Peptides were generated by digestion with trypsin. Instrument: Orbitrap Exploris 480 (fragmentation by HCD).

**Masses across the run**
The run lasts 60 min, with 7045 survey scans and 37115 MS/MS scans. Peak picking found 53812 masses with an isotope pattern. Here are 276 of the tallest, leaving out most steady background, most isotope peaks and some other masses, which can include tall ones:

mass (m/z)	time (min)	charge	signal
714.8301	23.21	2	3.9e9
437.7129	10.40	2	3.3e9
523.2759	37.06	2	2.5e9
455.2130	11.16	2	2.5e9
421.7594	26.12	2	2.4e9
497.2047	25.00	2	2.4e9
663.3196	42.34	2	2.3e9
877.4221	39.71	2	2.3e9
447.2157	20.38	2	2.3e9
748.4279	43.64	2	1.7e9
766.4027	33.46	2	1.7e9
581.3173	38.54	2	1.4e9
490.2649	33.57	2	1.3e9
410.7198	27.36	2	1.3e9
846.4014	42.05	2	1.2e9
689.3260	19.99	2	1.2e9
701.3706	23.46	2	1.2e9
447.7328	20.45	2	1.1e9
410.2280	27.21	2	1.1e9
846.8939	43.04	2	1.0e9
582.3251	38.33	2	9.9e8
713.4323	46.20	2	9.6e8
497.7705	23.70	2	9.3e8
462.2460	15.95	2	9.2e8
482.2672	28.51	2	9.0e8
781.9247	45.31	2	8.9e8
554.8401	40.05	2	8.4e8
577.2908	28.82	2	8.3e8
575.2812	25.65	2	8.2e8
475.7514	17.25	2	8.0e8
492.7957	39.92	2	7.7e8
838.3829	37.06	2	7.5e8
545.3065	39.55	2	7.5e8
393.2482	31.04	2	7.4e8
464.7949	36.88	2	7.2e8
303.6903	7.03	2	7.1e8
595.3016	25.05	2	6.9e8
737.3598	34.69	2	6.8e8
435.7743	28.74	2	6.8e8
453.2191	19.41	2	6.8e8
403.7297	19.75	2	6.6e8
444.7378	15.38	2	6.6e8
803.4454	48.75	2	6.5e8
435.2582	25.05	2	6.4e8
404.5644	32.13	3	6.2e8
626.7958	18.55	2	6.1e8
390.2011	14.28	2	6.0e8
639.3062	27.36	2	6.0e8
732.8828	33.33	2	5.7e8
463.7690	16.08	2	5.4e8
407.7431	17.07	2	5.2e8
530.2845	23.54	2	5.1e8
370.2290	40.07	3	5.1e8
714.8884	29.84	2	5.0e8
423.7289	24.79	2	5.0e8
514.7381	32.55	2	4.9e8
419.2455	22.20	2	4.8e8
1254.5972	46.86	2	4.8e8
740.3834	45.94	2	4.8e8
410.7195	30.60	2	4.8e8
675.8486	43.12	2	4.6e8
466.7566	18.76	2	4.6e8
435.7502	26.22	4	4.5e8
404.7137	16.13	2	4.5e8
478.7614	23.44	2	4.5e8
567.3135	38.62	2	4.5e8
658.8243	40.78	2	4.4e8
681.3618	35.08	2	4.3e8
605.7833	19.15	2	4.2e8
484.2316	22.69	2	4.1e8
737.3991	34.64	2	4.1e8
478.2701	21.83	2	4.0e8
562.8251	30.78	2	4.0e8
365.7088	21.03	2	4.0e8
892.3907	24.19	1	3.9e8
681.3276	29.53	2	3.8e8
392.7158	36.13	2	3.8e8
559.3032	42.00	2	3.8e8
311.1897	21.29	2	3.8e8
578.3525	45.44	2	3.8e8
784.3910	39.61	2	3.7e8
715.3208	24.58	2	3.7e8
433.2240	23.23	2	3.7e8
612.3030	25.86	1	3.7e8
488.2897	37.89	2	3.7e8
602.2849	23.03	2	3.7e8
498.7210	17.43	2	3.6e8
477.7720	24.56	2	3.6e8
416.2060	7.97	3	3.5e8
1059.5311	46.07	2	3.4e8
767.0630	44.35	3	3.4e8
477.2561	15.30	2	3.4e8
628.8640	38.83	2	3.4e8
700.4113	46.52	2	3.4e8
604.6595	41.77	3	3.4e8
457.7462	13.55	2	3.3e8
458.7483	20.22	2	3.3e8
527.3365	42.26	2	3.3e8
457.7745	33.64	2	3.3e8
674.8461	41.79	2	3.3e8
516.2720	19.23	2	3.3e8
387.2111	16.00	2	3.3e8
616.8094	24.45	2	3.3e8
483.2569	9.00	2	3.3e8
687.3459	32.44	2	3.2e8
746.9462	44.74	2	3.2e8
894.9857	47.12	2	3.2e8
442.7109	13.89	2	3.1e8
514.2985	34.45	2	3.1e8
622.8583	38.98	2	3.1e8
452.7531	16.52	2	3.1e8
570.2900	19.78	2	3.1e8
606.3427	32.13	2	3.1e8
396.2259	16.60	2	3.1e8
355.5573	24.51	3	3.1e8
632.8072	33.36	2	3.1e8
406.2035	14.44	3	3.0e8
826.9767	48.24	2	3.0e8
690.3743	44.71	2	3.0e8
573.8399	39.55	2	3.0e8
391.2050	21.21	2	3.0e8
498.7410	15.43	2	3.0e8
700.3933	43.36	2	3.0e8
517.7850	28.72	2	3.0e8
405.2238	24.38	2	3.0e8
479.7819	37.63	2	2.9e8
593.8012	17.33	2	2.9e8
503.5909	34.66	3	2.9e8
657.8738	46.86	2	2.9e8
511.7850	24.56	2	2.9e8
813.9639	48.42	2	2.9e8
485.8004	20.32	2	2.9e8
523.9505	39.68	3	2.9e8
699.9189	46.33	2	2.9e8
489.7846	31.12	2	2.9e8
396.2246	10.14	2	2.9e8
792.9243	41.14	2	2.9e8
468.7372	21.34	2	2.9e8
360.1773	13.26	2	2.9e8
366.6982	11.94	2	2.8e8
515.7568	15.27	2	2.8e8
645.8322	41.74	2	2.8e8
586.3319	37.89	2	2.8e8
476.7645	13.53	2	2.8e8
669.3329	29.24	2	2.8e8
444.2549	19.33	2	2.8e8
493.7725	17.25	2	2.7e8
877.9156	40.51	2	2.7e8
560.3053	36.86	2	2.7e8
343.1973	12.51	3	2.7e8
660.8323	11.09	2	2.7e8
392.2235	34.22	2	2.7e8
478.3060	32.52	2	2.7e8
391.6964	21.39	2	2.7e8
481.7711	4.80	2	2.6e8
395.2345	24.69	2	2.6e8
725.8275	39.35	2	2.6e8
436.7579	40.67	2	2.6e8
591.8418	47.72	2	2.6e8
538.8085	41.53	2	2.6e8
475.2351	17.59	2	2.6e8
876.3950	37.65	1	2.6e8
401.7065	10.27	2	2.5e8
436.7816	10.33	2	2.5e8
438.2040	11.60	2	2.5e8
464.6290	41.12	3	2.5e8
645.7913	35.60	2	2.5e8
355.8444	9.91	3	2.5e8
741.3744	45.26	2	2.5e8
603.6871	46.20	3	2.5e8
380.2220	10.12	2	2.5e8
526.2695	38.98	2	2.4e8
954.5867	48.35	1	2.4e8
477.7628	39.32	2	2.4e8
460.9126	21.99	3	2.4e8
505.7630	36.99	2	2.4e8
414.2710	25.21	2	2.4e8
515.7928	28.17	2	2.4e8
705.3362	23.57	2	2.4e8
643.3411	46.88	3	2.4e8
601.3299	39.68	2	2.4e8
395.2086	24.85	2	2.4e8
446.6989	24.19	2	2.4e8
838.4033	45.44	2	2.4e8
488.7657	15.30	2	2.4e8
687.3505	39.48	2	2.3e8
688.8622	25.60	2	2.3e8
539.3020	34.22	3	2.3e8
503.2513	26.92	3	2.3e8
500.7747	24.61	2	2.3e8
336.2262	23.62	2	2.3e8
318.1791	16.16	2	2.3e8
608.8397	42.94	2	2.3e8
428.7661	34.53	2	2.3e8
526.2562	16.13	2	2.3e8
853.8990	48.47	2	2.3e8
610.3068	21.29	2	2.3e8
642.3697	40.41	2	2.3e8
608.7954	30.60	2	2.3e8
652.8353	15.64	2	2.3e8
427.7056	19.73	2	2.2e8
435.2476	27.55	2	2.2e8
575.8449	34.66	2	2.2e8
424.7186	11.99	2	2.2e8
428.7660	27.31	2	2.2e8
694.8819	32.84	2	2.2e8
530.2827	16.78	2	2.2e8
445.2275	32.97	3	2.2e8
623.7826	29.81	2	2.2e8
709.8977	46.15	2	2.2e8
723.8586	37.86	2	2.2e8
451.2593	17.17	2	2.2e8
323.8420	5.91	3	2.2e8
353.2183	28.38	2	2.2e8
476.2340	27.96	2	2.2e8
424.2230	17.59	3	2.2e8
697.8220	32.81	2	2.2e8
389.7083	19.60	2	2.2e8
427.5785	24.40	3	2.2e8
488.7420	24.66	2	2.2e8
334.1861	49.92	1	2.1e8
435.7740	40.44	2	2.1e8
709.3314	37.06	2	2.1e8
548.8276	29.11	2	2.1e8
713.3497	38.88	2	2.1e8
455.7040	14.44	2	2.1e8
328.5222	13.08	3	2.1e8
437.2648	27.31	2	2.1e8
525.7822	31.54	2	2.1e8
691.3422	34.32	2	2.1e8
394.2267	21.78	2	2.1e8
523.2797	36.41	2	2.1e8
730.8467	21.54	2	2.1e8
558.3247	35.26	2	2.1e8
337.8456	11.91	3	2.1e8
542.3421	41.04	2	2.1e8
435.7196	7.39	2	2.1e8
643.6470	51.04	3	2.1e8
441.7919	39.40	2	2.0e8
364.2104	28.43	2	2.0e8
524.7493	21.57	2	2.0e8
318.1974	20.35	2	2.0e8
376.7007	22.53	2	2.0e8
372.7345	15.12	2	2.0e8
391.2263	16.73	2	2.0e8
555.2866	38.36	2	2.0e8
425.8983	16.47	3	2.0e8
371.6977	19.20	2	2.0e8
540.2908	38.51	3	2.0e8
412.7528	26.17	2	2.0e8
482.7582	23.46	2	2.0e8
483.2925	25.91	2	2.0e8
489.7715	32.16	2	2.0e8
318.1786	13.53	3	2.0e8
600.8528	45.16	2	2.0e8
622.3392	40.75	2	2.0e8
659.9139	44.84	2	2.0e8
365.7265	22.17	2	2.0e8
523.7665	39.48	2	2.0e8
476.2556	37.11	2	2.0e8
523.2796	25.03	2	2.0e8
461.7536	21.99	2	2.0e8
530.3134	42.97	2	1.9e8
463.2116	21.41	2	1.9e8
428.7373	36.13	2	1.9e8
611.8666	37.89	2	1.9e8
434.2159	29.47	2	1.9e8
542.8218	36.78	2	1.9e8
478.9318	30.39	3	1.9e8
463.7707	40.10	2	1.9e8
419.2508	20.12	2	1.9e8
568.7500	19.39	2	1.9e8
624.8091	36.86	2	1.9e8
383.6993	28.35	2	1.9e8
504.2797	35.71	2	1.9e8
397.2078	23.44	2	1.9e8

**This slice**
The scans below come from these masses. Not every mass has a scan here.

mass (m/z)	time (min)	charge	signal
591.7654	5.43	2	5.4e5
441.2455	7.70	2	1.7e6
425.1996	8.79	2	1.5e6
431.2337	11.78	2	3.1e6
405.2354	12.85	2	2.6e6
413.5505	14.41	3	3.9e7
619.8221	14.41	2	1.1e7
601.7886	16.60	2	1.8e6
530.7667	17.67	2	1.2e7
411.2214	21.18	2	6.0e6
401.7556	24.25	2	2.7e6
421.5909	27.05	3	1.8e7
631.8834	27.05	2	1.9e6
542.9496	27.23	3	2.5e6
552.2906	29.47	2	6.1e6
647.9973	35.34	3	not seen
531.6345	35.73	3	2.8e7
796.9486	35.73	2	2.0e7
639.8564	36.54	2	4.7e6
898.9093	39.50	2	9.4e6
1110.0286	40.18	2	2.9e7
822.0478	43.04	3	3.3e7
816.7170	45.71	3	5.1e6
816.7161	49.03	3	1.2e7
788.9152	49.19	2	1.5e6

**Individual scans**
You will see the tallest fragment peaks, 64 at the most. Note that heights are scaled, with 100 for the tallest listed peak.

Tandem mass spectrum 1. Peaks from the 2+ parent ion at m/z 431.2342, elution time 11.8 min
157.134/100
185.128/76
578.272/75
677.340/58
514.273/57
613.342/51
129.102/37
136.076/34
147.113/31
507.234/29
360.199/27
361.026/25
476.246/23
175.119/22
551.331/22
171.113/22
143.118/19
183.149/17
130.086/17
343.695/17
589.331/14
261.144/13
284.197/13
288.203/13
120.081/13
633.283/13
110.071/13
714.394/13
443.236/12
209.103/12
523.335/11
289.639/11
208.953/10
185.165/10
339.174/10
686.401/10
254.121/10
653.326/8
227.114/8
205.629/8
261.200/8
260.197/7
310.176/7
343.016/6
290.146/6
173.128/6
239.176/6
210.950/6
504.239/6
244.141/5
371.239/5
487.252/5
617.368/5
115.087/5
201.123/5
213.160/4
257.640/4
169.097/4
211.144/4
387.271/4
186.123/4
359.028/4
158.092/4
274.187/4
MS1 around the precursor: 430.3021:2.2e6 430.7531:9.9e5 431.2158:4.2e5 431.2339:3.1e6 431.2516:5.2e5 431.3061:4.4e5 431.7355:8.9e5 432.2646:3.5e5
Candidate: ALVAM[Oxidation]GGAR
ID confidence: very high
Peak annotations: {"a2": 157.13, "y1-NH3": 158.09, "y1": 175.12, "b2": 185.13, "y5(2+)": 254.12, "y6-CH4SO(2+)": 257.64, "b3": 284.20, "y6(2+)": 289.64, "y7(2+)": 339.17, "y4": 360.20, "y5-CH4SO": 443.24, "y5": 507.23, "y6-CH4SO": 514.27, "y6": 578.27, "y7-CH4SO": 613.34, "y7": 677.34}

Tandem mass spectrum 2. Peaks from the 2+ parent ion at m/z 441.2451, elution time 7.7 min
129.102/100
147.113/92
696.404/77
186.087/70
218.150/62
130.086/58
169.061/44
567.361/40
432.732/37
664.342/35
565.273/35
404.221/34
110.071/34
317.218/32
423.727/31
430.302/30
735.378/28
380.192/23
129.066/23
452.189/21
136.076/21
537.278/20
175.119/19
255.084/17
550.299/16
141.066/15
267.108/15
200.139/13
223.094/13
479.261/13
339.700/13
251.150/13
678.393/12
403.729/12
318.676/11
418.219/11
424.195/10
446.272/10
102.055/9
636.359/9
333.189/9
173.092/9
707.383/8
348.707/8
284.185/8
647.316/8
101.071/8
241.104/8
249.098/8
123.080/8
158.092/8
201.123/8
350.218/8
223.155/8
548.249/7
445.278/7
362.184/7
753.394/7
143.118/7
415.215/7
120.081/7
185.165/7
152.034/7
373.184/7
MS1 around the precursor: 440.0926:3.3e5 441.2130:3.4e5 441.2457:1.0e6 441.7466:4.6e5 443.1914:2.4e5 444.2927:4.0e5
Candidate: GQEHLVAK
ID confidence: very high
Peak annotations: {"Q immonium": 101.07, "E immonium": 102.06, "H immonium": 110.07, "y1-H2O": 129.10, "y1-NH3": 130.09, "y1": 147.11, "a2": 158.09, "b2-NH3": 169.06, "b2": 186.09, "y2-H2O": 200.14, "y2-NH3": 201.12, "y2": 218.15, "internal HL-CO": 223.16, "internal EH-H2O": 249.10, "internal HL": 251.15, "internal EH": 267.11, "y5(2+)": 284.19, "y3": 317.22, "y6-H2O(2+)": 339.70, "y6(2+)": 348.71, "internal HLV": 350.22, "internal EHL-H2O": 362.18, "internal EHL": 380.19, "y7-H2O(2+)": 403.73, "y7-NH3(2+)": 404.22, "a4": 424.20, "y4": 430.30, "precursor-NH3(2+)": 432.73, "b4": 452.19, "internal EHLV": 479.26, "a5": 537.28, "b5-NH3": 548.25, "b5": 565.27, "y5": 567.36, "b6-NH3": 647.32, "b6": 664.34, "y6-H2O": 678.39, "y6": 696.40, "a7": 707.38, "b7": 735.38}

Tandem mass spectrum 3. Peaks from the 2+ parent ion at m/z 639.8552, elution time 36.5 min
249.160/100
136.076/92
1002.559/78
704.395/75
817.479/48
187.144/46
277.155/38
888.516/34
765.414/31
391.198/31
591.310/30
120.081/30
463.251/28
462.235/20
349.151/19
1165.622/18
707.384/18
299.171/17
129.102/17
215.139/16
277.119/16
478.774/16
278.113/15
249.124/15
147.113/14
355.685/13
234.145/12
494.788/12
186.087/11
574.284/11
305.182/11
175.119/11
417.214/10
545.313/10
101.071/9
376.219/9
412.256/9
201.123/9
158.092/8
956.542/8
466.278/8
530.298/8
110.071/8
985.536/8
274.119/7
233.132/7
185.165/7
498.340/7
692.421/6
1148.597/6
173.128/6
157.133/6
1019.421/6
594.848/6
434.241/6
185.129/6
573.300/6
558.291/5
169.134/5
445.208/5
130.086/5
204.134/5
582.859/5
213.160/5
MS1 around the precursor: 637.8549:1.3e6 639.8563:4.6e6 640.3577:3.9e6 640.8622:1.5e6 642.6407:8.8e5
Candidate: IYNALLQSAASK
ID confidence: very high
Peak annotations: {"Q immonium": 101.07, "y1-H2O": 129.10, "y1-NH3": 130.09, "Y immonium": 136.08, "y1": 147.11, "internal AL-CO": 157.13, "internal NA-CO": 158.09, "internal AL": 185.13, "internal NA": 186.09, "y2": 234.15, "a2": 249.16, "b2": 277.16, "internal YN": 278.11, "internal NAL": 299.17, "y3": 305.18, "internal YNA": 349.15, "y4": 376.22, "b3": 391.20, "internal NALL": 412.26, "a4": 434.24, "b4-NH3": 445.21, "b4": 462.24, "y5": 463.25, "b5-NH3": 558.29, "y6-H2O": 573.30, "y6-NH3": 574.28, "y6": 591.31, "y7": 704.40, "y8": 817.48, "y9": 888.52, "y10-NH3": 985.54, "y10": 1002.56, "y11-NH3": 1148.60, "y11": 1165.62}

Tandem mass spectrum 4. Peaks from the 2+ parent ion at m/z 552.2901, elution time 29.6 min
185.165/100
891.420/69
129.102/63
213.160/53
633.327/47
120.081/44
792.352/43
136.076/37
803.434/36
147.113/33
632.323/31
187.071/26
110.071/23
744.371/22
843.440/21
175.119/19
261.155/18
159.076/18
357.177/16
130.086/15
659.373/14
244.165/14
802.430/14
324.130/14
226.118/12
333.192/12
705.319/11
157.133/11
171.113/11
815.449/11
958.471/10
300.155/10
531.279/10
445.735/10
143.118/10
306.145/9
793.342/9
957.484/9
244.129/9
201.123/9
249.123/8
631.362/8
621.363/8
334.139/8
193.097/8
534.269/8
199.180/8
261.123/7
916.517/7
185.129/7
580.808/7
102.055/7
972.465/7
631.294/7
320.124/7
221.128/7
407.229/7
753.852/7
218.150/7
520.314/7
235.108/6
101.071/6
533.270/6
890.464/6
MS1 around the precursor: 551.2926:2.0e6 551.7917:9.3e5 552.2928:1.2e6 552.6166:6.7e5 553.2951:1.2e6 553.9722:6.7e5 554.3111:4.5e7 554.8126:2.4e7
Candidate: VIVSGDEAWK
ID confidence: very high
Peak annotations: {"E immonium": 102.06, "y1-H2O": 129.10, "y1-NH3": 130.09, "y1": 147.11, "a2": 185.17, "b2": 213.16, "internal VSG-H2O": 226.12, "internal VSG": 244.13, "y2": 333.19, "y4": 533.27, "y6": 705.32, "y7": 792.35, "y8": 891.42}

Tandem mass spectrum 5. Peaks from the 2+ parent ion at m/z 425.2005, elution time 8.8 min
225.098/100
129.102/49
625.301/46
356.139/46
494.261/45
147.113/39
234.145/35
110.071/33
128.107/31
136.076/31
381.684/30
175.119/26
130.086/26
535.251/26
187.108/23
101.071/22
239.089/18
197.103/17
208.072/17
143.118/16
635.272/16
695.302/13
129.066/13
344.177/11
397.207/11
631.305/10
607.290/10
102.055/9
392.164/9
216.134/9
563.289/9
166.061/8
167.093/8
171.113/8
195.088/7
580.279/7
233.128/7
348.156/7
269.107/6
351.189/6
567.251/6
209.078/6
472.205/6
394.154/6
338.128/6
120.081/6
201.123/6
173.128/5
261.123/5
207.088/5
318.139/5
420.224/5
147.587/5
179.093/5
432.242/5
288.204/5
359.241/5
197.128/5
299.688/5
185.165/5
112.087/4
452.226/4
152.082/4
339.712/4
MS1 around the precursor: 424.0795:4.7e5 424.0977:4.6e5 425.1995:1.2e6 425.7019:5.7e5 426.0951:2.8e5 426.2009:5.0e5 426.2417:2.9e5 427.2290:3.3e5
Candidate: SHMPYSK
ID confidence: very high
Peak annotations: {"H immonium": 110.07, "y1-H2O": 129.10, "y1-NH3": 130.09, "Y immonium": 136.08, "y1": 147.11, "a2": 197.10, "b2-H2O": 207.09, "y2-H2O": 216.13, "b2": 225.10, "internal PY-CO": 233.13, "y2": 234.15, "internal PY": 261.12, "internal HM": 269.11, "b3-H2O": 338.13, "internal PYS": 348.16, "b3": 356.14, "y6(2+)": 381.68, "internal MPY": 392.16, "y3": 397.21, "y4": 494.26, "y5-H2O": 607.29, "y5": 625.30}

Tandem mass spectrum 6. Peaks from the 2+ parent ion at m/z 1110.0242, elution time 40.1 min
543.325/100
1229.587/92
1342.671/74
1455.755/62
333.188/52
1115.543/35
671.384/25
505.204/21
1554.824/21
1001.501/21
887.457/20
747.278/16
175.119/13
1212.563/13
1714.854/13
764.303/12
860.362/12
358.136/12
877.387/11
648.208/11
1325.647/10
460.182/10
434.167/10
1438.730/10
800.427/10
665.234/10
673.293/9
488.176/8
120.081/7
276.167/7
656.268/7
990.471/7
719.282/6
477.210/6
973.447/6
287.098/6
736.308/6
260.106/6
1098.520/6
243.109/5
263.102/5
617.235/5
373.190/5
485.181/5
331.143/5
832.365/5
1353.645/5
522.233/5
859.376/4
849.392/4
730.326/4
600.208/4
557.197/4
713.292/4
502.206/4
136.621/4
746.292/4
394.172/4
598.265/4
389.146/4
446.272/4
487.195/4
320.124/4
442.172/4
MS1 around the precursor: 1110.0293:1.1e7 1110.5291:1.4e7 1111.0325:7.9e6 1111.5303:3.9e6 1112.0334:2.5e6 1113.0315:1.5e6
Candidate: FDGNAC[Carbamidomethyl]VLLNNNSEQPIGTR
ID confidence: low
Alternative assignments: FDGNAC[Carbamidomethyl]VILNNNSEQPIGTR - low
Peak annotations for the leading candidate: {"F immonium": 120.08, "y1": 175.12, "internal GNA": 243.11, "internal C[Carbamidomethyl]V": 260.11, "b2": 263.10, "y2": 276.17, "internal DGN": 287.10, "b3": 320.12, "internal AC[Carbamidomethyl]V": 331.14, "y3": 333.19, "internal DGNA": 358.14, "internal C[Carbamidomethyl]VL": 373.19, "b4": 434.17, "y4": 446.27, "a5": 477.21, "b5-H2O": 487.20, "b5-NH3": 488.18, "b5": 505.20, "y5": 543.33, "b6-NH3": 648.21, "b6": 665.23, "y6": 671.38, "a7": 736.31, "b7-H2O": 746.29, "b7-NH3": 747.28, "b7": 764.30, "y7": 800.43, "a8": 849.39, "b8-H2O": 859.38, "b8-NH3": 860.36, "b8": 877.39, "y8": 887.46, "b9-NH3": 973.45, "b9": 990.47, "y9": 1001.50, "y10-NH3": 1098.52, "y10": 1115.54, "y11-NH3": 1212.56, "y11": 1229.59, "y12-NH3": 1325.65, "y12": 1342.67, "y13-NH3": 1438.73, "y13": 1455.76, "y14": 1554.82, "y15": 1714.85}

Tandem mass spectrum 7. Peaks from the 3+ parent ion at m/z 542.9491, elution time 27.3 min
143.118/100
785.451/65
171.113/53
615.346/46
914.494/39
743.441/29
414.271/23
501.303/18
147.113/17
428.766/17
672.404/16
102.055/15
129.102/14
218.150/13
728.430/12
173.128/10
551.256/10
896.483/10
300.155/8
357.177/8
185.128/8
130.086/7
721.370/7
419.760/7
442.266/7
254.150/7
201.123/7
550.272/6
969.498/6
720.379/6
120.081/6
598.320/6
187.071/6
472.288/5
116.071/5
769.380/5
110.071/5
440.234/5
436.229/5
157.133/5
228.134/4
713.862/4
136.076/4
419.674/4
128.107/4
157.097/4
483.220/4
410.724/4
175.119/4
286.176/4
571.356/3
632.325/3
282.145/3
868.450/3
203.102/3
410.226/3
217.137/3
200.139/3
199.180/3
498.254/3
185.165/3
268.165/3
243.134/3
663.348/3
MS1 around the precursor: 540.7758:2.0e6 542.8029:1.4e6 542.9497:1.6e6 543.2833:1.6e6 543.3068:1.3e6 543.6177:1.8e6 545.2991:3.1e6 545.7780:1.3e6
Candidate: VTTQN[Deamidated]LTVHAVDAEK
ID confidence: low
Alternative assignments: VTTQ[Deamidated]NLTVHAVDAEK - very low
Peak annotations for the leading candidate: {"E immonium": 102.06, "H immonium": 110.07, "y1-H2O": 129.10, "y1-NH3": 130.09, "y1": 147.11, "a2": 173.13, "b2": 201.12, "y6": 632.33, "y13(2+)": 713.86, "y7": 769.38, "y8": 868.45, "y9": 969.50}

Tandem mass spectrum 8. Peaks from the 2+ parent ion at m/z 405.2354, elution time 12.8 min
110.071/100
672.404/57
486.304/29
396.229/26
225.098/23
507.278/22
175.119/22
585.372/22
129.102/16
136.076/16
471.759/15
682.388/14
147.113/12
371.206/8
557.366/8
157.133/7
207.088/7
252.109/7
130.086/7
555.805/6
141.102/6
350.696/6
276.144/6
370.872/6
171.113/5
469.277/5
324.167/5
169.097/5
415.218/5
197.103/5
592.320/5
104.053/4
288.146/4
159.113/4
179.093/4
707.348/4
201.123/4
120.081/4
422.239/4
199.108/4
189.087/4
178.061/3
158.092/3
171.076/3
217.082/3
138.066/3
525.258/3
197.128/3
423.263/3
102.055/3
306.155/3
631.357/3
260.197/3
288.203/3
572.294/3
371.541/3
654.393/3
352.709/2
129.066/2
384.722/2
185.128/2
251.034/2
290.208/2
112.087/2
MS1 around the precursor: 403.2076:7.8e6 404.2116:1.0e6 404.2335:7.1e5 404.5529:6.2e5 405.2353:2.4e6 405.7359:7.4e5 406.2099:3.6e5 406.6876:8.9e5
Candidate: HSVPTIR
ID confidence: very high
Peak annotations: {"H immonium": 110.07, "R-NH3 immonium": 112.09, "y1-NH3": 158.09, "internal PT-CO": 171.11, "y1": 175.12, "a2": 197.10, "internal VP": 197.13, "internal PT": 199.11, "b2-H2O": 207.09, "b2": 225.10, "y2": 288.20, "b3-H2O": 306.16, "b3": 324.17, "precursor-H2O(2+)": 396.23, "y4-NH3": 469.28, "y4": 486.30, "y5": 585.37, "y6-H2O": 654.39, "y6": 672.40}

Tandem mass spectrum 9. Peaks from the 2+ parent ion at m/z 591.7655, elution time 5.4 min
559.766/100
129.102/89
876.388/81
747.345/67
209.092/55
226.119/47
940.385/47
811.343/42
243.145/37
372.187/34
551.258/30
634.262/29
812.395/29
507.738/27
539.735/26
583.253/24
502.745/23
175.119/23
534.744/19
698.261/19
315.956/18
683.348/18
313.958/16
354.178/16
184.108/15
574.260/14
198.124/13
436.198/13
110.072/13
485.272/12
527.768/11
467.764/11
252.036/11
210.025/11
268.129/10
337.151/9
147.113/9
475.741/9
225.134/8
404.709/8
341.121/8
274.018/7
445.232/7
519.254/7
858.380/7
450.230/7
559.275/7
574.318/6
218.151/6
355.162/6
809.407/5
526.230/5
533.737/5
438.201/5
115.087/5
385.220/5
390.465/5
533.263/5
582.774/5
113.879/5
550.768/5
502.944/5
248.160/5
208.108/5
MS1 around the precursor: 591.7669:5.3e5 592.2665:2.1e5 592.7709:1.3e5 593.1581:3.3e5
Candidate: NKELM[Oxidation]DNM[Oxidation]R
ID confidence: very high
Peak annotations: {"y1": 175.12, "b2-H2O": 225.13, "b2-NH3": 226.12, "b2": 243.15, "y5-NH3(2+)": 341.12, "b3-H2O": 354.18, "b3-NH3": 355.16, "b3": 372.19, "y3": 436.20, "b4": 485.27, "y8-CH4SO(2+)": 502.75, "y8-NH3(2+)": 526.23, "y8(2+)": 534.74, "precursor-CH4SO(2+)": 559.77, "precursor-NH3(2+)": 583.25, "y5-CH4SO": 634.26, "y5": 698.26, "y6-CH4SO": 747.35, "y6": 811.34, "y7-CH4SO": 876.39, "y7": 940.39}

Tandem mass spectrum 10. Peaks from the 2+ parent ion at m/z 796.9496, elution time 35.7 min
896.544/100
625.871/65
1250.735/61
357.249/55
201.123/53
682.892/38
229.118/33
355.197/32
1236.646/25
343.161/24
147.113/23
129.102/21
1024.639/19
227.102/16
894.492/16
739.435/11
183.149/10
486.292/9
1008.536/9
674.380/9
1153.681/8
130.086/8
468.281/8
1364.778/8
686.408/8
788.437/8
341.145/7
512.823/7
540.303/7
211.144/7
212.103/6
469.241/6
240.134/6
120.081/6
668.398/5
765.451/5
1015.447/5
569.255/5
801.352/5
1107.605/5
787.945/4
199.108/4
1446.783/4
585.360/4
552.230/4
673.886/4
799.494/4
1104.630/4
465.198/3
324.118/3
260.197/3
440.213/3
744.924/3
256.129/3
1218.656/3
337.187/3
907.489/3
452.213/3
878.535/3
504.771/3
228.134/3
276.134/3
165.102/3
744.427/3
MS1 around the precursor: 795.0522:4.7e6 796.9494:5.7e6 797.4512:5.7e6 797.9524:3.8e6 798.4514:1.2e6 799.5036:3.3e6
Candidate: DINPEKPITVEPIK
ID confidence: very high
Peak annotations: {"y1-H2O": 129.10, "y1-NH3": 130.09, "y1": 147.11, "internal PI-CO": 183.15, "internal PE-CO": 199.11, "a2": 201.12, "internal PI": 211.14, "internal NP": 212.10, "internal PE": 227.10, "internal IN": 228.13, "b2": 229.12, "y2": 260.20, "internal PEK-H2O": 337.19, "internal NPE": 341.15, "b3": 343.16, "internal PEK": 355.20, "y3": 357.25, "b4": 440.21, "y4-H2O": 468.28, "internal NPEK": 469.24, "y4": 486.29, "b9(2+)": 504.77, "y9(2+)": 512.82, "internal PITVE": 540.30, "b5-NH3": 552.23, "b5": 569.26, "y5": 585.36, "y11(2+)": 625.87, "y6-H2O": 668.40, "y12-H2O(2+)": 673.89, "y12-NH3(2+)": 674.38, "y12(2+)": 682.89, "y6": 686.41, "y13(2+)": 739.44, "precursor-H2O(2+)": 787.95, "precursor-NH3(2+)": 788.44, "y7": 799.49, "y8-H2O": 878.54, "y8": 896.54, "b8": 907.49, "b9": 1008.54, "y9": 1024.64, "b10": 1107.61, "y10": 1153.68, "b11": 1236.65, "y11": 1250.74, "y12": 1364.78, "b13": 1446.78}

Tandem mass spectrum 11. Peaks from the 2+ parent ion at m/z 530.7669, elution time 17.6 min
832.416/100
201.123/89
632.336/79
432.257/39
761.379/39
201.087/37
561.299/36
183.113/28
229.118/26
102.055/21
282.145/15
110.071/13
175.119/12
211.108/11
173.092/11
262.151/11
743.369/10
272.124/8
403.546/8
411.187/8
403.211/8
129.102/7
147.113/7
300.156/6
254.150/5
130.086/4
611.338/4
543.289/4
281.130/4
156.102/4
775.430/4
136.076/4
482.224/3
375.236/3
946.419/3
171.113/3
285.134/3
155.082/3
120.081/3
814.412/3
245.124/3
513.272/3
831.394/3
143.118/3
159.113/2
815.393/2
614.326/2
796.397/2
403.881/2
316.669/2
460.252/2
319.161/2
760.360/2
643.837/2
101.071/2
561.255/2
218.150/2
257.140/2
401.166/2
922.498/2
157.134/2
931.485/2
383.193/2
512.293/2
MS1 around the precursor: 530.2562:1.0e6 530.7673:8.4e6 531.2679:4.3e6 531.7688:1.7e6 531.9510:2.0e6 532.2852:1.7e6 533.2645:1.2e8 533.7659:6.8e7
Candidate: EVAEAEGLSR
ID confidence: very high
Peak annotations: {"a1": 102.06, "internal VA-CO": 143.12, "internal VA": 171.11, "internal AE-CO": 173.09, "y1": 175.12, "internal AE": 201.09, "a2": 201.12, "b2-H2O": 211.11, "b2": 229.12, "y2-NH3": 245.12, "y2": 262.15, "internal AEA": 272.12, "b3-H2O": 282.15, "b3": 300.16, "y6(2+)": 316.67, "y3": 375.24, "internal AEAE": 401.17, "b4-H2O": 411.19, "y4": 432.26, "b5-H2O": 482.22, "y5-H2O": 543.29, "y5": 561.30, "y6-H2O": 614.33, "y6": 632.34, "y7-H2O": 743.37, "y7": 761.38, "y8-H2O": 814.41, "y8-NH3": 815.39, "y8": 832.42, "y9": 931.49}

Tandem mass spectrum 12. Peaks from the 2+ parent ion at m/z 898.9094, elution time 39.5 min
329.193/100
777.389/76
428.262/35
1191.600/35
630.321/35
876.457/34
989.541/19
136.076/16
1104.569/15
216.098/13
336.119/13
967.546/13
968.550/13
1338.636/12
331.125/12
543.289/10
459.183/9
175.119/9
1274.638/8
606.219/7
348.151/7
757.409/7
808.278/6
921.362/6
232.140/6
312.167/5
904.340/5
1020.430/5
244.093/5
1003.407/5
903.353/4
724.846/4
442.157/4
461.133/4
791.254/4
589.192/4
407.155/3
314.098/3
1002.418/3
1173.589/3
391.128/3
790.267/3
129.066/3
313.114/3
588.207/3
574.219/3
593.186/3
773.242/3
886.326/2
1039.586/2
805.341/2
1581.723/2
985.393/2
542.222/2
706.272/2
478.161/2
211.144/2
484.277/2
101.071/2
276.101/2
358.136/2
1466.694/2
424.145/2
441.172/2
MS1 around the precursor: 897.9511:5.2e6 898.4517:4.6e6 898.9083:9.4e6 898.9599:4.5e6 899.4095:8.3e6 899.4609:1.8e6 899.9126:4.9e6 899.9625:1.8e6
Candidate: TNDQM[Oxidation]SDLVFSDVPGR
ID confidence: very high
Peak annotations: {"Q immonium": 101.07, "y1": 175.12, "b2": 216.10, "y2": 232.14, "internal DQ": 244.09, "internal QM[Oxidation]": 276.10, "y3-NH3": 312.17, "b3-H2O": 313.11, "b3-NH3": 314.10, "y3": 329.19, "b3": 331.13, "internal NDQ": 358.14, "internal DQM[Oxidation]": 391.13, "y4": 428.26, "b4-H2O": 441.17, "b4-NH3": 442.16, "b4": 459.18, "internal DQM[Oxidation]S": 478.16, "b5-CH4SO": 542.22, "y5": 543.29, "b5-H2O": 588.21, "b5-NH3": 589.19, "b5": 606.22, "y6": 630.32, "y13-H2O(2+)": 724.85, "y7": 777.39, "b7-H2O": 790.27, "b7-NH3": 791.25, "b7": 808.28, "y8": 876.46, "b8-H2O": 903.35, "b8-NH3": 904.34, "b8": 921.36, "y9": 989.54, "b9-H2O": 1002.42, "b9-NH3": 1003.41, "b9": 1020.43, "y10": 1104.57, "y11-H2O": 1173.59, "y11": 1191.60, "y12-CH4SO": 1274.64, "y12": 1338.64, "y13": 1466.69, "y14": 1581.72}

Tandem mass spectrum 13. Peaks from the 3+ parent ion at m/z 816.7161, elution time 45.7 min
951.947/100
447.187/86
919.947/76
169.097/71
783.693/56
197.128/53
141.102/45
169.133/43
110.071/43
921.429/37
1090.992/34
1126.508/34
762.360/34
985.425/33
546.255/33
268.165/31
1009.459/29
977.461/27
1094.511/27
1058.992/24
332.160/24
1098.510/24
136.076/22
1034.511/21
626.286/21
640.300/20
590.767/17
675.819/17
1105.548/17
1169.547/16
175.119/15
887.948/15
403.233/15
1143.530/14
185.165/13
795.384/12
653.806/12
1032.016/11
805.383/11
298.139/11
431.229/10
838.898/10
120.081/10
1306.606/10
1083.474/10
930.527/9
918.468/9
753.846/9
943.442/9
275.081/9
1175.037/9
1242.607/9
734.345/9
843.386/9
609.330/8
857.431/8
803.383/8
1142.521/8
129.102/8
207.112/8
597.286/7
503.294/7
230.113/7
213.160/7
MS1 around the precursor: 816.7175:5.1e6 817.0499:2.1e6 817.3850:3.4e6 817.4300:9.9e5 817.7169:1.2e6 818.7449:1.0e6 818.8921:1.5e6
Candidate: VPAYDPEAVAEHAIGM[Oxidation]MM[Oxidation]TLNR
ID confidence: very low
Alternative assignments: VPAYDPEAVAEHAIGM[Oxidation]M[Oxidation]MTLNR - very low; VPAYDPEAVAEHAIGMM[Oxidation]M[Oxidation]TLNR - very low
Peak annotations for the leading candidate: {"H immonium": 110.07, "Y immonium": 136.08, "internal PA-CO": 141.10, "internal PA": 169.10, "a2": 169.13, "y1": 175.12, "b2": 197.13, "b3": 268.17, "internal PEA": 298.14, "internal PAY": 332.16, "a4": 403.23, "b4": 431.23, "internal PAYD": 447.19, "y4": 503.29, "b5": 546.26, "internal PEAVAE": 597.29, "b12(2+)": 640.30, "y11(2+)": 653.81, "b13(2+)": 675.82, "y13(2+)": 753.85, "y21(3+)": 783.69, "precursor-CH4SO(3+)": 795.38, "y14(2+)": 803.38, "y15(2+)": 838.90, "b8": 843.39, "y17-CH4SO(2+)": 919.95, "y8-CH4SO": 921.43, "y17-NH3(2+)": 943.44, "y17(2+)": 951.95, "y18-CH4SO(2+)": 977.46, "y8": 985.43, "y18(2+)": 1009.46, "y9-CH4SO": 1034.51, "y19-CH4SO(2+)": 1058.99, "y19(2+)": 1090.99, "y20-CH4SO(2+)": 1094.51, "y9": 1098.51, "y10-CH4SO": 1105.55, "y20(2+)": 1126.51, "y10": 1169.55, "y21(2+)": 1175.04, "y11-CH4SO": 1242.61, "y11": 1306.61}

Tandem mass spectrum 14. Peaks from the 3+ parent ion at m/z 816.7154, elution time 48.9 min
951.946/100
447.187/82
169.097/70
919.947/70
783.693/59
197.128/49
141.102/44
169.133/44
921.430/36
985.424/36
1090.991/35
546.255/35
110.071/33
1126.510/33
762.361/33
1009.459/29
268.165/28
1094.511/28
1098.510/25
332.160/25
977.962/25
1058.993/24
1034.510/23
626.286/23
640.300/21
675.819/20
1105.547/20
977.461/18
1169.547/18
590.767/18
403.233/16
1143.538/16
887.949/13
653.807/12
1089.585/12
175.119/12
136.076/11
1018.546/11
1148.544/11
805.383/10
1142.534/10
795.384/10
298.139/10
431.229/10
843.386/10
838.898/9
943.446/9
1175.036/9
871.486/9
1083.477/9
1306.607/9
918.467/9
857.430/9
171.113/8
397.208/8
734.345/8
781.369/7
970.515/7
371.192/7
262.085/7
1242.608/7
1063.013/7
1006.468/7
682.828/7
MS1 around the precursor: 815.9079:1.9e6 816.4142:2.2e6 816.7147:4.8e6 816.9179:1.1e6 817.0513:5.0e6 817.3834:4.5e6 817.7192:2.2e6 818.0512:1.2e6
Candidate: VPAYDPEAVAEHAIGM[Oxidation]MM[Oxidation]TLNR
ID confidence: low
Alternative assignments: VPAYDPEAVAEHAIGM[Oxidation]M[Oxidation]MTLNR - low; VPAYDPEAVAEHAIGMM[Oxidation]M[Oxidation]TLNR - very low
Peak annotations for the leading candidate: {"H immonium": 110.07, "Y immonium": 136.08, "internal PA-CO": 141.10, "internal PA": 169.10, "a2": 169.13, "internal AV": 171.11, "y1": 175.12, "b2": 197.13, "b3": 268.17, "internal PEA": 298.14, "internal PAY": 332.16, "internal EAVA": 371.19, "internal PEAV": 397.21, "a4": 403.23, "b4": 431.23, "internal PAYD": 447.19, "b5": 546.26, "b12(2+)": 640.30, "y11(2+)": 653.81, "b13(2+)": 675.82, "y6": 781.37, "y21(3+)": 783.69, "precursor-CH4SO(3+)": 795.38, "y15(2+)": 838.90, "b8": 843.39, "y17-CH4SO(2+)": 919.95, "y8-CH4SO": 921.43, "y17(2+)": 951.95, "y18-CH4SO(2+)": 977.46, "y18-CH4SO(2+) 13C": 977.96, "y8": 985.42, "y18(2+)": 1009.46, "y9-CH4SO": 1034.51, "y19-CH4SO(2+)": 1058.99, "y19(2+)": 1090.99, "y20-CH4SO(2+)": 1094.51, "y9": 1098.51, "y10-CH4SO": 1105.55, "y20(2+)": 1126.51, "b11": 1142.53, "y10": 1169.55, "y21(2+)": 1175.04, "y11-CH4SO": 1242.61, "y11": 1306.61}

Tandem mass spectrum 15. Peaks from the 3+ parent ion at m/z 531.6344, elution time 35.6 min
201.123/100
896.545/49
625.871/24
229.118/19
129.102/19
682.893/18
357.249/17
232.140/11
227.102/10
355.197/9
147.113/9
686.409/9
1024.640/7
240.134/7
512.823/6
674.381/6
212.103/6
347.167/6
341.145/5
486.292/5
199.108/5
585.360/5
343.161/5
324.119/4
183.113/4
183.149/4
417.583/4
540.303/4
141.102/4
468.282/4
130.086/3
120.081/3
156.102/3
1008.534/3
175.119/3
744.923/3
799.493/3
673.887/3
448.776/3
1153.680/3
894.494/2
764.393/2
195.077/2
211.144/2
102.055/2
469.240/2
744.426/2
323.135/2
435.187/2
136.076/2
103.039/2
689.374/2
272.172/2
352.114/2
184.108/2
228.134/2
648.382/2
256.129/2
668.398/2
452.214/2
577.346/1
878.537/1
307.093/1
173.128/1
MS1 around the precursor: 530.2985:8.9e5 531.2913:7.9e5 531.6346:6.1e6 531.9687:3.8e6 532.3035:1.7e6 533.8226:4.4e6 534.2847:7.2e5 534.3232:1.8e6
The same neutral mass as scan 10, at another charge and at about the same time. Shared peaks include scan 10's y6, y7, y8, y9, y9(2+), y10, y11(2+) and y12(2+).
Candidate: DINPEKPITVEPIK
ID confidence: very high
Peak annotations: {"E immonium": 102.06, "y1-H2O": 129.10, "y1-NH3": 130.09, "y1": 147.11, "internal PI-CO": 183.15, "internal NP-CO": 184.11, "internal PE-CO": 199.11, "a2": 201.12, "internal PI": 211.14, "internal NP": 212.10, "internal PE": 227.10, "internal IN": 228.13, "b2": 229.12, "internal NPE-H2O": 323.14, "internal NPE": 341.15, "b3": 343.16, "internal PEK": 355.20, "y3": 357.25, "y11(3+)": 417.58, "y8(2+)": 448.78, "y4-H2O": 468.28, "internal NPEK": 469.24, "y4": 486.29, "y9(2+)": 512.82, "internal PITVE": 540.30, "y10(2+)": 577.35, "y5": 585.36, "y11(2+)": 625.87, "y6-H2O": 668.40, "y12-H2O(2+)": 673.89, "y12-NH3(2+)": 674.38, "y12(2+)": 682.89, "y6": 686.41, "y7": 799.49, "y8-H2O": 878.54, "y8": 896.55, "b9": 1008.53, "y9": 1024.64, "y10": 1153.68}

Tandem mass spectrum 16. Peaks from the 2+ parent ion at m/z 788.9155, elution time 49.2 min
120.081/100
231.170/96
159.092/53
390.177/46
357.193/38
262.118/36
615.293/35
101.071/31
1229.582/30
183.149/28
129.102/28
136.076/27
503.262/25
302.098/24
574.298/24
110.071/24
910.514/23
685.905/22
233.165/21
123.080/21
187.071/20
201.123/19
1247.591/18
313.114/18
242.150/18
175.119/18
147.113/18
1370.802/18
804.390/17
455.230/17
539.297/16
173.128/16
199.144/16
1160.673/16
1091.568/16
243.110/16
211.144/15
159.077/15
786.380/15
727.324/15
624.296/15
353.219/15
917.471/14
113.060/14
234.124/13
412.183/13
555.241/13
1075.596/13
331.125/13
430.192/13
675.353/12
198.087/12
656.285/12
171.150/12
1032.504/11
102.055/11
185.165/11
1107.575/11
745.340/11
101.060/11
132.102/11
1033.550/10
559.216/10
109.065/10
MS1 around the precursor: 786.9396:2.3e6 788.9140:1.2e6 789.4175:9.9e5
Candidate: FNQLATEIDNTVVL
ID confidence: very high
Peak annotations: {"Q immonium": 101.07, "E immonium": 102.06, "F immonium": 120.08, "y1": 132.10, "y2": 231.17, "a2": 234.12, "b2": 262.12, "internal DNT-H2O": 313.11, "internal DNT": 331.13, "b3": 390.18, "internal DNTV": 430.19, "b4": 503.26, "b5": 574.30, "b6": 675.35, "b7-H2O": 786.38, "b7": 804.39, "b8": 917.47, "b9": 1032.50, "b11-H2O": 1229.58, "b11": 1247.59}

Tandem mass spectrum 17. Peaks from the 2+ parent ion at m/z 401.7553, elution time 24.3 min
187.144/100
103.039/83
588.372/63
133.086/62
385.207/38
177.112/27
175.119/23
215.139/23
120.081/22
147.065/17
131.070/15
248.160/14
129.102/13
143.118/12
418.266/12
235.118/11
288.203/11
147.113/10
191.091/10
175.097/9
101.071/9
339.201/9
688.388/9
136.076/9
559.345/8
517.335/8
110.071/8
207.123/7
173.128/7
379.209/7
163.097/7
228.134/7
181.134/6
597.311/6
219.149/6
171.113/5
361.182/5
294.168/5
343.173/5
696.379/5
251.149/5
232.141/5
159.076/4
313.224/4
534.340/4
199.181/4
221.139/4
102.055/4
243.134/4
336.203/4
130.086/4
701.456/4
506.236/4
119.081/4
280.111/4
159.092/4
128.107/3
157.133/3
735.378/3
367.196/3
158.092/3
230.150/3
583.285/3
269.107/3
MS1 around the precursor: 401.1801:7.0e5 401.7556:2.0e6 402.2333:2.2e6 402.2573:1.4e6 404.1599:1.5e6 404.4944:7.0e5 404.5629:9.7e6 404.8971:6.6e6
Candidate: TIAVGLTK
ID confidence: very high
Peak annotations: {"y1-H2O": 129.10, "y1-NH3": 130.09, "y1": 147.11, "a2": 187.14, "b2": 215.14, "internal AVG": 228.13, "y2-H2O": 230.15, "y2": 248.16, "y4": 418.27, "y5": 517.34, "y6": 588.37, "y7": 701.46}

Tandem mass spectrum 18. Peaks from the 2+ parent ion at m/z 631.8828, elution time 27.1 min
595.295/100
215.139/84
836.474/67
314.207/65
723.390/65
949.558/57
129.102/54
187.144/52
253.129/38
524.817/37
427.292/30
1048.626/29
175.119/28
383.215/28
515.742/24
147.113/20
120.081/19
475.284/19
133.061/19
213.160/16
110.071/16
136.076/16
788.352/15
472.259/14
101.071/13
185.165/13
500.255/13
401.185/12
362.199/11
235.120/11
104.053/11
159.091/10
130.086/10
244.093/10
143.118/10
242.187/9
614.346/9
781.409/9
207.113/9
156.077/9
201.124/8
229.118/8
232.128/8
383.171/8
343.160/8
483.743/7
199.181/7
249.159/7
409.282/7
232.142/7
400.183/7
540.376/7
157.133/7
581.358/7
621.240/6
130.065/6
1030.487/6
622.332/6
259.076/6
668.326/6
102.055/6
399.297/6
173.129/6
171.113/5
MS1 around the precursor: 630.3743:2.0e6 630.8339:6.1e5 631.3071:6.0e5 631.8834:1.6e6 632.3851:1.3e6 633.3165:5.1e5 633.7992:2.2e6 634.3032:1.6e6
Candidate: TLVLLKPDAHR
ID confidence: very high
Peak annotations: {"H immonium": 110.07, "y1": 175.12, "internal LV-CO": 185.17, "a2": 187.14, "internal LV": 213.16, "b2": 215.14, "internal LK": 242.19, "b3": 314.21, "y6(2+)": 362.20, "y3": 383.22, "a4": 399.30, "b4-H2O": 409.28, "b4": 427.29, "y8(2+)": 475.28, "y9(2+)": 524.82, "b5": 540.38, "y10(2+)": 581.36, "y5": 595.30, "y6": 723.39, "y7": 836.47, "y8": 949.56, "y9": 1048.63}

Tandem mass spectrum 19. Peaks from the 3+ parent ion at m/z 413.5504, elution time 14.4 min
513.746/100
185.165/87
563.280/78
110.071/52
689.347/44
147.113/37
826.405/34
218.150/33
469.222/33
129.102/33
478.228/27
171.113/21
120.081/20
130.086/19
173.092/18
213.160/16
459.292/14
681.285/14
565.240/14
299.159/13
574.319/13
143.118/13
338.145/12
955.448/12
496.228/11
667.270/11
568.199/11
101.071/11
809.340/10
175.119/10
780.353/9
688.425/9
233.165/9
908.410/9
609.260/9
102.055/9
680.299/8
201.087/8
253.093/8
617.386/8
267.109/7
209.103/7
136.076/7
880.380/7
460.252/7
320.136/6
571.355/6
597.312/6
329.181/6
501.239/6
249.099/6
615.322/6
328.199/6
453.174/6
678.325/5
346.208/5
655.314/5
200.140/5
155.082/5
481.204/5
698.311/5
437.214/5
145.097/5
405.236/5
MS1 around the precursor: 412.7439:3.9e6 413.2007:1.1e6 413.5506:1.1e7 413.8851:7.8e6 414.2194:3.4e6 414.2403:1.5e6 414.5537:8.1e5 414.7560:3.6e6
Candidate: IVAEHDDLQAK
ID confidence: very high
Peak annotations: {"Q immonium": 101.07, "E immonium": 102.06, "H immonium": 110.07, "y1-H2O": 129.10, "y1-NH3": 130.09, "internal VA-CO": 143.12, "y1": 147.11, "internal VA": 171.11, "internal AE-CO": 173.09, "a2": 185.17, "y2-H2O": 200.14, "internal AE": 201.09, "b2": 213.16, "y2": 218.15, "internal EH-H2O": 249.10, "internal HD": 253.09, "internal EH": 267.11, "internal AEH-H2O": 320.14, "y3-H2O": 328.20, "y3-NH3": 329.18, "internal AEH": 338.15, "y3": 346.21, "internal VAEH": 437.21, "internal AEHD": 453.17, "y4": 459.29, "y8-H2O(2+)": 469.22, "y8(2+)": 478.23, "internal HDDL": 481.20, "y9(2+)": 513.75, "y10(2+)": 563.28, "y5": 574.32, "y6": 689.35, "b7": 780.35, "y7": 826.41, "y8": 955.45}

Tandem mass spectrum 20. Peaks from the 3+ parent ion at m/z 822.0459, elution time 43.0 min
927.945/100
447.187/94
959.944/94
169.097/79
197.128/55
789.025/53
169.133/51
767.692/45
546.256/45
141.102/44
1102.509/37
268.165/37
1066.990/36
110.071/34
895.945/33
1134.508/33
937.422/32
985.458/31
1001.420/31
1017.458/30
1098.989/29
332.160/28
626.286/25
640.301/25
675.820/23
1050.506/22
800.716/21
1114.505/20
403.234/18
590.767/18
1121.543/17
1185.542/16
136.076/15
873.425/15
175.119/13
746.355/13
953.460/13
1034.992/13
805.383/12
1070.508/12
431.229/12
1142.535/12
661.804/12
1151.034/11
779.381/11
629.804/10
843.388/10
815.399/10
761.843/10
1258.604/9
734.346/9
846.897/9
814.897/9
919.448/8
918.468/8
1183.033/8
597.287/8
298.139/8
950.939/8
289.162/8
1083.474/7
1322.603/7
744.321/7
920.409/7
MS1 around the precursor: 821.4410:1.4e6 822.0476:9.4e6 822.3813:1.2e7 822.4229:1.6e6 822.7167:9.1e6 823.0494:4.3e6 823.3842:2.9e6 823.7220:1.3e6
Candidate: VPAYDPEAVAEHAIGMM[Dioxidation]M[Oxidation]TLNR
ID confidence: very low
Alternative assignments: VPAYDPEAVAEHAIGM[Oxidation]MM[Dioxidation]TLNR - very low; VPAYDPEAVAEHAIGM[Oxidation]M[Dioxidation]MTLNR - very low
Peak annotations for the leading candidate: {"H immonium": 110.07, "Y immonium": 136.08, "internal PA-CO": 141.10, "internal PA": 169.10, "a2": 169.13, "y1": 175.12, "b2": 197.13, "b3": 268.17, "y2": 289.16, "internal PEA": 298.14, "internal PAY": 332.16, "a4": 403.23, "b4": 431.23, "internal PAYD": 447.19, "b5": 546.26, "internal PEAVAE": 597.29, "y11-CH4SO(2+)": 629.80, "b12(2+)": 640.30, "y11(2+)": 661.80, "b13(2+)": 675.82, "y13(2+)": 761.84, "y21(3+)": 789.03, "precursor-CH4SO(3+)": 800.72, "y15-CH4SO(2+)": 814.90, "a8": 815.40, "b8": 843.39, "y15(2+)": 846.90, "y17-CH4SO(2+)": 927.95, "y8-CH4SO": 937.42, "y17-H2O(2+)": 950.94, "y17(2+)": 959.94, "y18-CH4SO(2+)": 985.46, "y8": 1001.42, "y18(2+)": 1017.46, "y9-CH4SO": 1050.51, "y19-CH4SO(2+)": 1066.99, "y19(2+)": 1098.99, "y20-CH4SO(2+)": 1102.51, "y9": 1114.51, "y10-CH4SO": 1121.54, "y20(2+)": 1134.51, "b11": 1142.54, "y21-CH4SO(2+)": 1151.03, "y21(2+)": 1183.03, "y10": 1185.54, "y11-CH4SO": 1258.60, "y11": 1322.60}

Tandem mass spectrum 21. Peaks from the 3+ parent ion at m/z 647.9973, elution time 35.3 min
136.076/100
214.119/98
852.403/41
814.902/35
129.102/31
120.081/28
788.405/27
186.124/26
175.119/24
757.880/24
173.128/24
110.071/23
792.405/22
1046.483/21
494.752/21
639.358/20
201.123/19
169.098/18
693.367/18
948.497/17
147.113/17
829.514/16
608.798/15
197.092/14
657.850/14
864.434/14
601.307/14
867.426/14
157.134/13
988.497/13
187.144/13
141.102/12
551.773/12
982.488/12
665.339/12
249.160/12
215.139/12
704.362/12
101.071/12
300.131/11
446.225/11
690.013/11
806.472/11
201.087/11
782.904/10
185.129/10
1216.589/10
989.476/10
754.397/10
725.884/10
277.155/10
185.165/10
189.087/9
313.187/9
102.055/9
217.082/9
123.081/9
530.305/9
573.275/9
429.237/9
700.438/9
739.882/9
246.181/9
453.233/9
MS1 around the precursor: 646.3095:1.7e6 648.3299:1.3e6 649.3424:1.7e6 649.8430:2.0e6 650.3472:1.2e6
Candidate: VNVNGGAIAVGHPFGM[Oxidation]TGAR at M+1
ID confidence: very high
Peak annotations: {"H immonium": 110.07, "F immonium": 120.08, "y1": 175.12, "a2": 186.12, "b2-NH3": 197.09, "b2": 214.12, "internal NGGA": 300.13, "b3": 313.19, "y11(2+)": 573.28, "y12(2+)": 608.80, "y13(2+)": 665.34, "y16-CH4SO(2+)": 725.88, "y16(2+)": 757.88, "y17-CH4SO(2+)": 782.90, "y8-CH4SO": 788.41, "y17(2+)": 814.90, "y8": 852.40, "y18(2+)": 864.43, "y10-CH4SO": 982.49, "y10": 1046.48, "y12": 1216.59}

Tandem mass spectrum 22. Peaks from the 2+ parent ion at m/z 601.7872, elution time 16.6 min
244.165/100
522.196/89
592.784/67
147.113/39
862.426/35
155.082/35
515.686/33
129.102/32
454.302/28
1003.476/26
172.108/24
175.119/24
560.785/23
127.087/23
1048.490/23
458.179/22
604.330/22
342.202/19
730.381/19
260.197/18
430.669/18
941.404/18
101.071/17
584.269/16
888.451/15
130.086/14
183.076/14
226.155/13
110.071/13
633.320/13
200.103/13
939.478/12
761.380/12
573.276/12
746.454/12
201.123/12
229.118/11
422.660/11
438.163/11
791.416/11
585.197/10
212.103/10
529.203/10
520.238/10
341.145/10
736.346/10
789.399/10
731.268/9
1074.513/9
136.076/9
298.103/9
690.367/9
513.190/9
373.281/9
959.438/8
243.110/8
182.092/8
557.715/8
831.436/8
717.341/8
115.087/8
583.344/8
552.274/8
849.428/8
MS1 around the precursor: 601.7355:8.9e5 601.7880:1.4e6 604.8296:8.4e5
Candidate: GPGETQLETDR
ID confidence: very high
Peak annotations: {"Q immonium": 101.07, "a2": 127.09, "b2": 155.08, "y1": 175.12, "b3": 212.10, "b4": 341.15, "y4": 520.24, "y10(2+)": 573.28, "precursor-H2O(2+)": 592.78, "y5": 633.32, "y6": 761.38, "y7": 862.43, "y9": 1048.49}
Probably mixed in: QADGTM[Oxidation]EPLPK, charge 2, m/z 601.79; its peaks: y1 147.11, b2 200.10, y2 244.17, y4 454.30, y5 583.34, y6 730.38, y8 888.45, y9 1003.48, y10 1074.51

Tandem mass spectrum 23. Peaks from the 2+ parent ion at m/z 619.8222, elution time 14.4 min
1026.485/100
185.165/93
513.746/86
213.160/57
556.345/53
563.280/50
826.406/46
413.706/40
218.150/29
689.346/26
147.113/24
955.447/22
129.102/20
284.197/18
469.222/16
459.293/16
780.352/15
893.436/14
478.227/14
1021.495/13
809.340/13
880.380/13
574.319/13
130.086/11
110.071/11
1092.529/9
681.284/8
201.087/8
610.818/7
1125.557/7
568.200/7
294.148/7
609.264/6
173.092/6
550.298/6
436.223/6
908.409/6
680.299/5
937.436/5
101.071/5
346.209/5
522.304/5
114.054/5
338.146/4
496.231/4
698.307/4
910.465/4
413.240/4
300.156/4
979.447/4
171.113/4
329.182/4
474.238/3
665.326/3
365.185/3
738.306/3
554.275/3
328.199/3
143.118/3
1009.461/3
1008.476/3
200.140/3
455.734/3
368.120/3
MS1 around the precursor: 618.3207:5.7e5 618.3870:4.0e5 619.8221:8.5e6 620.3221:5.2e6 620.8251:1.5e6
Same neutral mass as scan 19, in a different charge state and at about the same time. The peaks in common include that scan's y4, y5, y6, y7, y8, y8(2+), y9(2+) and y10(2+).
Candidate: IVAEHDDLQAK
ID confidence: very high
Peak annotations: {"Q immonium": 101.07, "H immonium": 110.07, "y1-H2O": 129.10, "y1-NH3": 130.09, "internal VA-CO": 143.12, "y1": 147.11, "internal VA": 171.11, "internal AE-CO": 173.09, "a2": 185.17, "y2-H2O": 200.14, "internal AE": 201.09, "b2": 213.16, "y2": 218.15, "b3": 284.20, "internal VAE": 300.16, "y3-H2O": 328.20, "y3-NH3": 329.18, "internal AEH": 338.15, "y3": 346.21, "internal HDD": 368.12, "b4": 413.24, "y7(2+)": 413.71, "y4": 459.29, "y8-H2O(2+)": 469.22, "y8(2+)": 478.23, "y9(2+)": 513.75, "a5": 522.30, "b5": 550.30, "y10-H2O(2+)": 554.28, "y10(2+)": 563.28, "y5": 574.32, "precursor-H2O(2+)": 610.82, "b6": 665.33, "y6": 689.35, "b7": 780.35, "y7": 826.41, "b8": 893.44, "y8-H2O": 937.44, "y8": 955.45, "y9-H2O": 1008.48, "y9-NH3": 1009.46, "b9": 1021.50, "y9": 1026.49, "b10": 1092.53, "y10": 1125.56}

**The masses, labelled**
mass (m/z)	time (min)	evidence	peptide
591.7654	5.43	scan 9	NKELM[Oxidation]DNM[Oxidation]R
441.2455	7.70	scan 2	GQEHLVAK
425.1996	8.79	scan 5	SHMPYSK
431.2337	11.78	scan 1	ALVAM[Oxidation]GGAR
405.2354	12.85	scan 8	HSVPTIR
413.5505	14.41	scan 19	IVAEHDDLQAK
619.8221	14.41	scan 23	IVAEHDDLQAK
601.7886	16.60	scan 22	GPGETQLETDR
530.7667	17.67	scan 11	EVAEAEGLSR
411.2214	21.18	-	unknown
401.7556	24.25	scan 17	TIAVGLTK
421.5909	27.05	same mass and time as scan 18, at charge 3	TLVLLKPDAHR
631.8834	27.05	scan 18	TLVLLKPDAHR
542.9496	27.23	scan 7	VTTQN[Deamidated]LTVHAVDAEK (site uncertain)
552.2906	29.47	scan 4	VIVSGDEAWK
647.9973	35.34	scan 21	VNVNGGAIAVGHPFGM[Oxidation]TGAR at M+1
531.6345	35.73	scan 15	DINPEKPITVEPIK
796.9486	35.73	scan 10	DINPEKPITVEPIK
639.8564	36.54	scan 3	IYNALLQSAASK
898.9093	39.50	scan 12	TNDQM[Oxidation]SDLVFSDVPGR
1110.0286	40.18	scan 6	FDGNAC[Carbamidomethyl]VLLNNNSEQPIGTR (I or L uncertain)
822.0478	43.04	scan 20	VPAYDPEAVAEHAIGMM[Dioxidation]M[Oxidation]TLNR (site uncertain)
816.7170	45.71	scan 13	VPAYDPEAVAEHAIGM[Oxidation]MM[Oxidation]TLNR (site uncertain)
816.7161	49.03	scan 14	VPAYDPEAVAEHAIGM[Oxidation]MM[Oxidation]TLNR (site uncertain)
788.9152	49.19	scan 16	FNQLATEIDNTVVL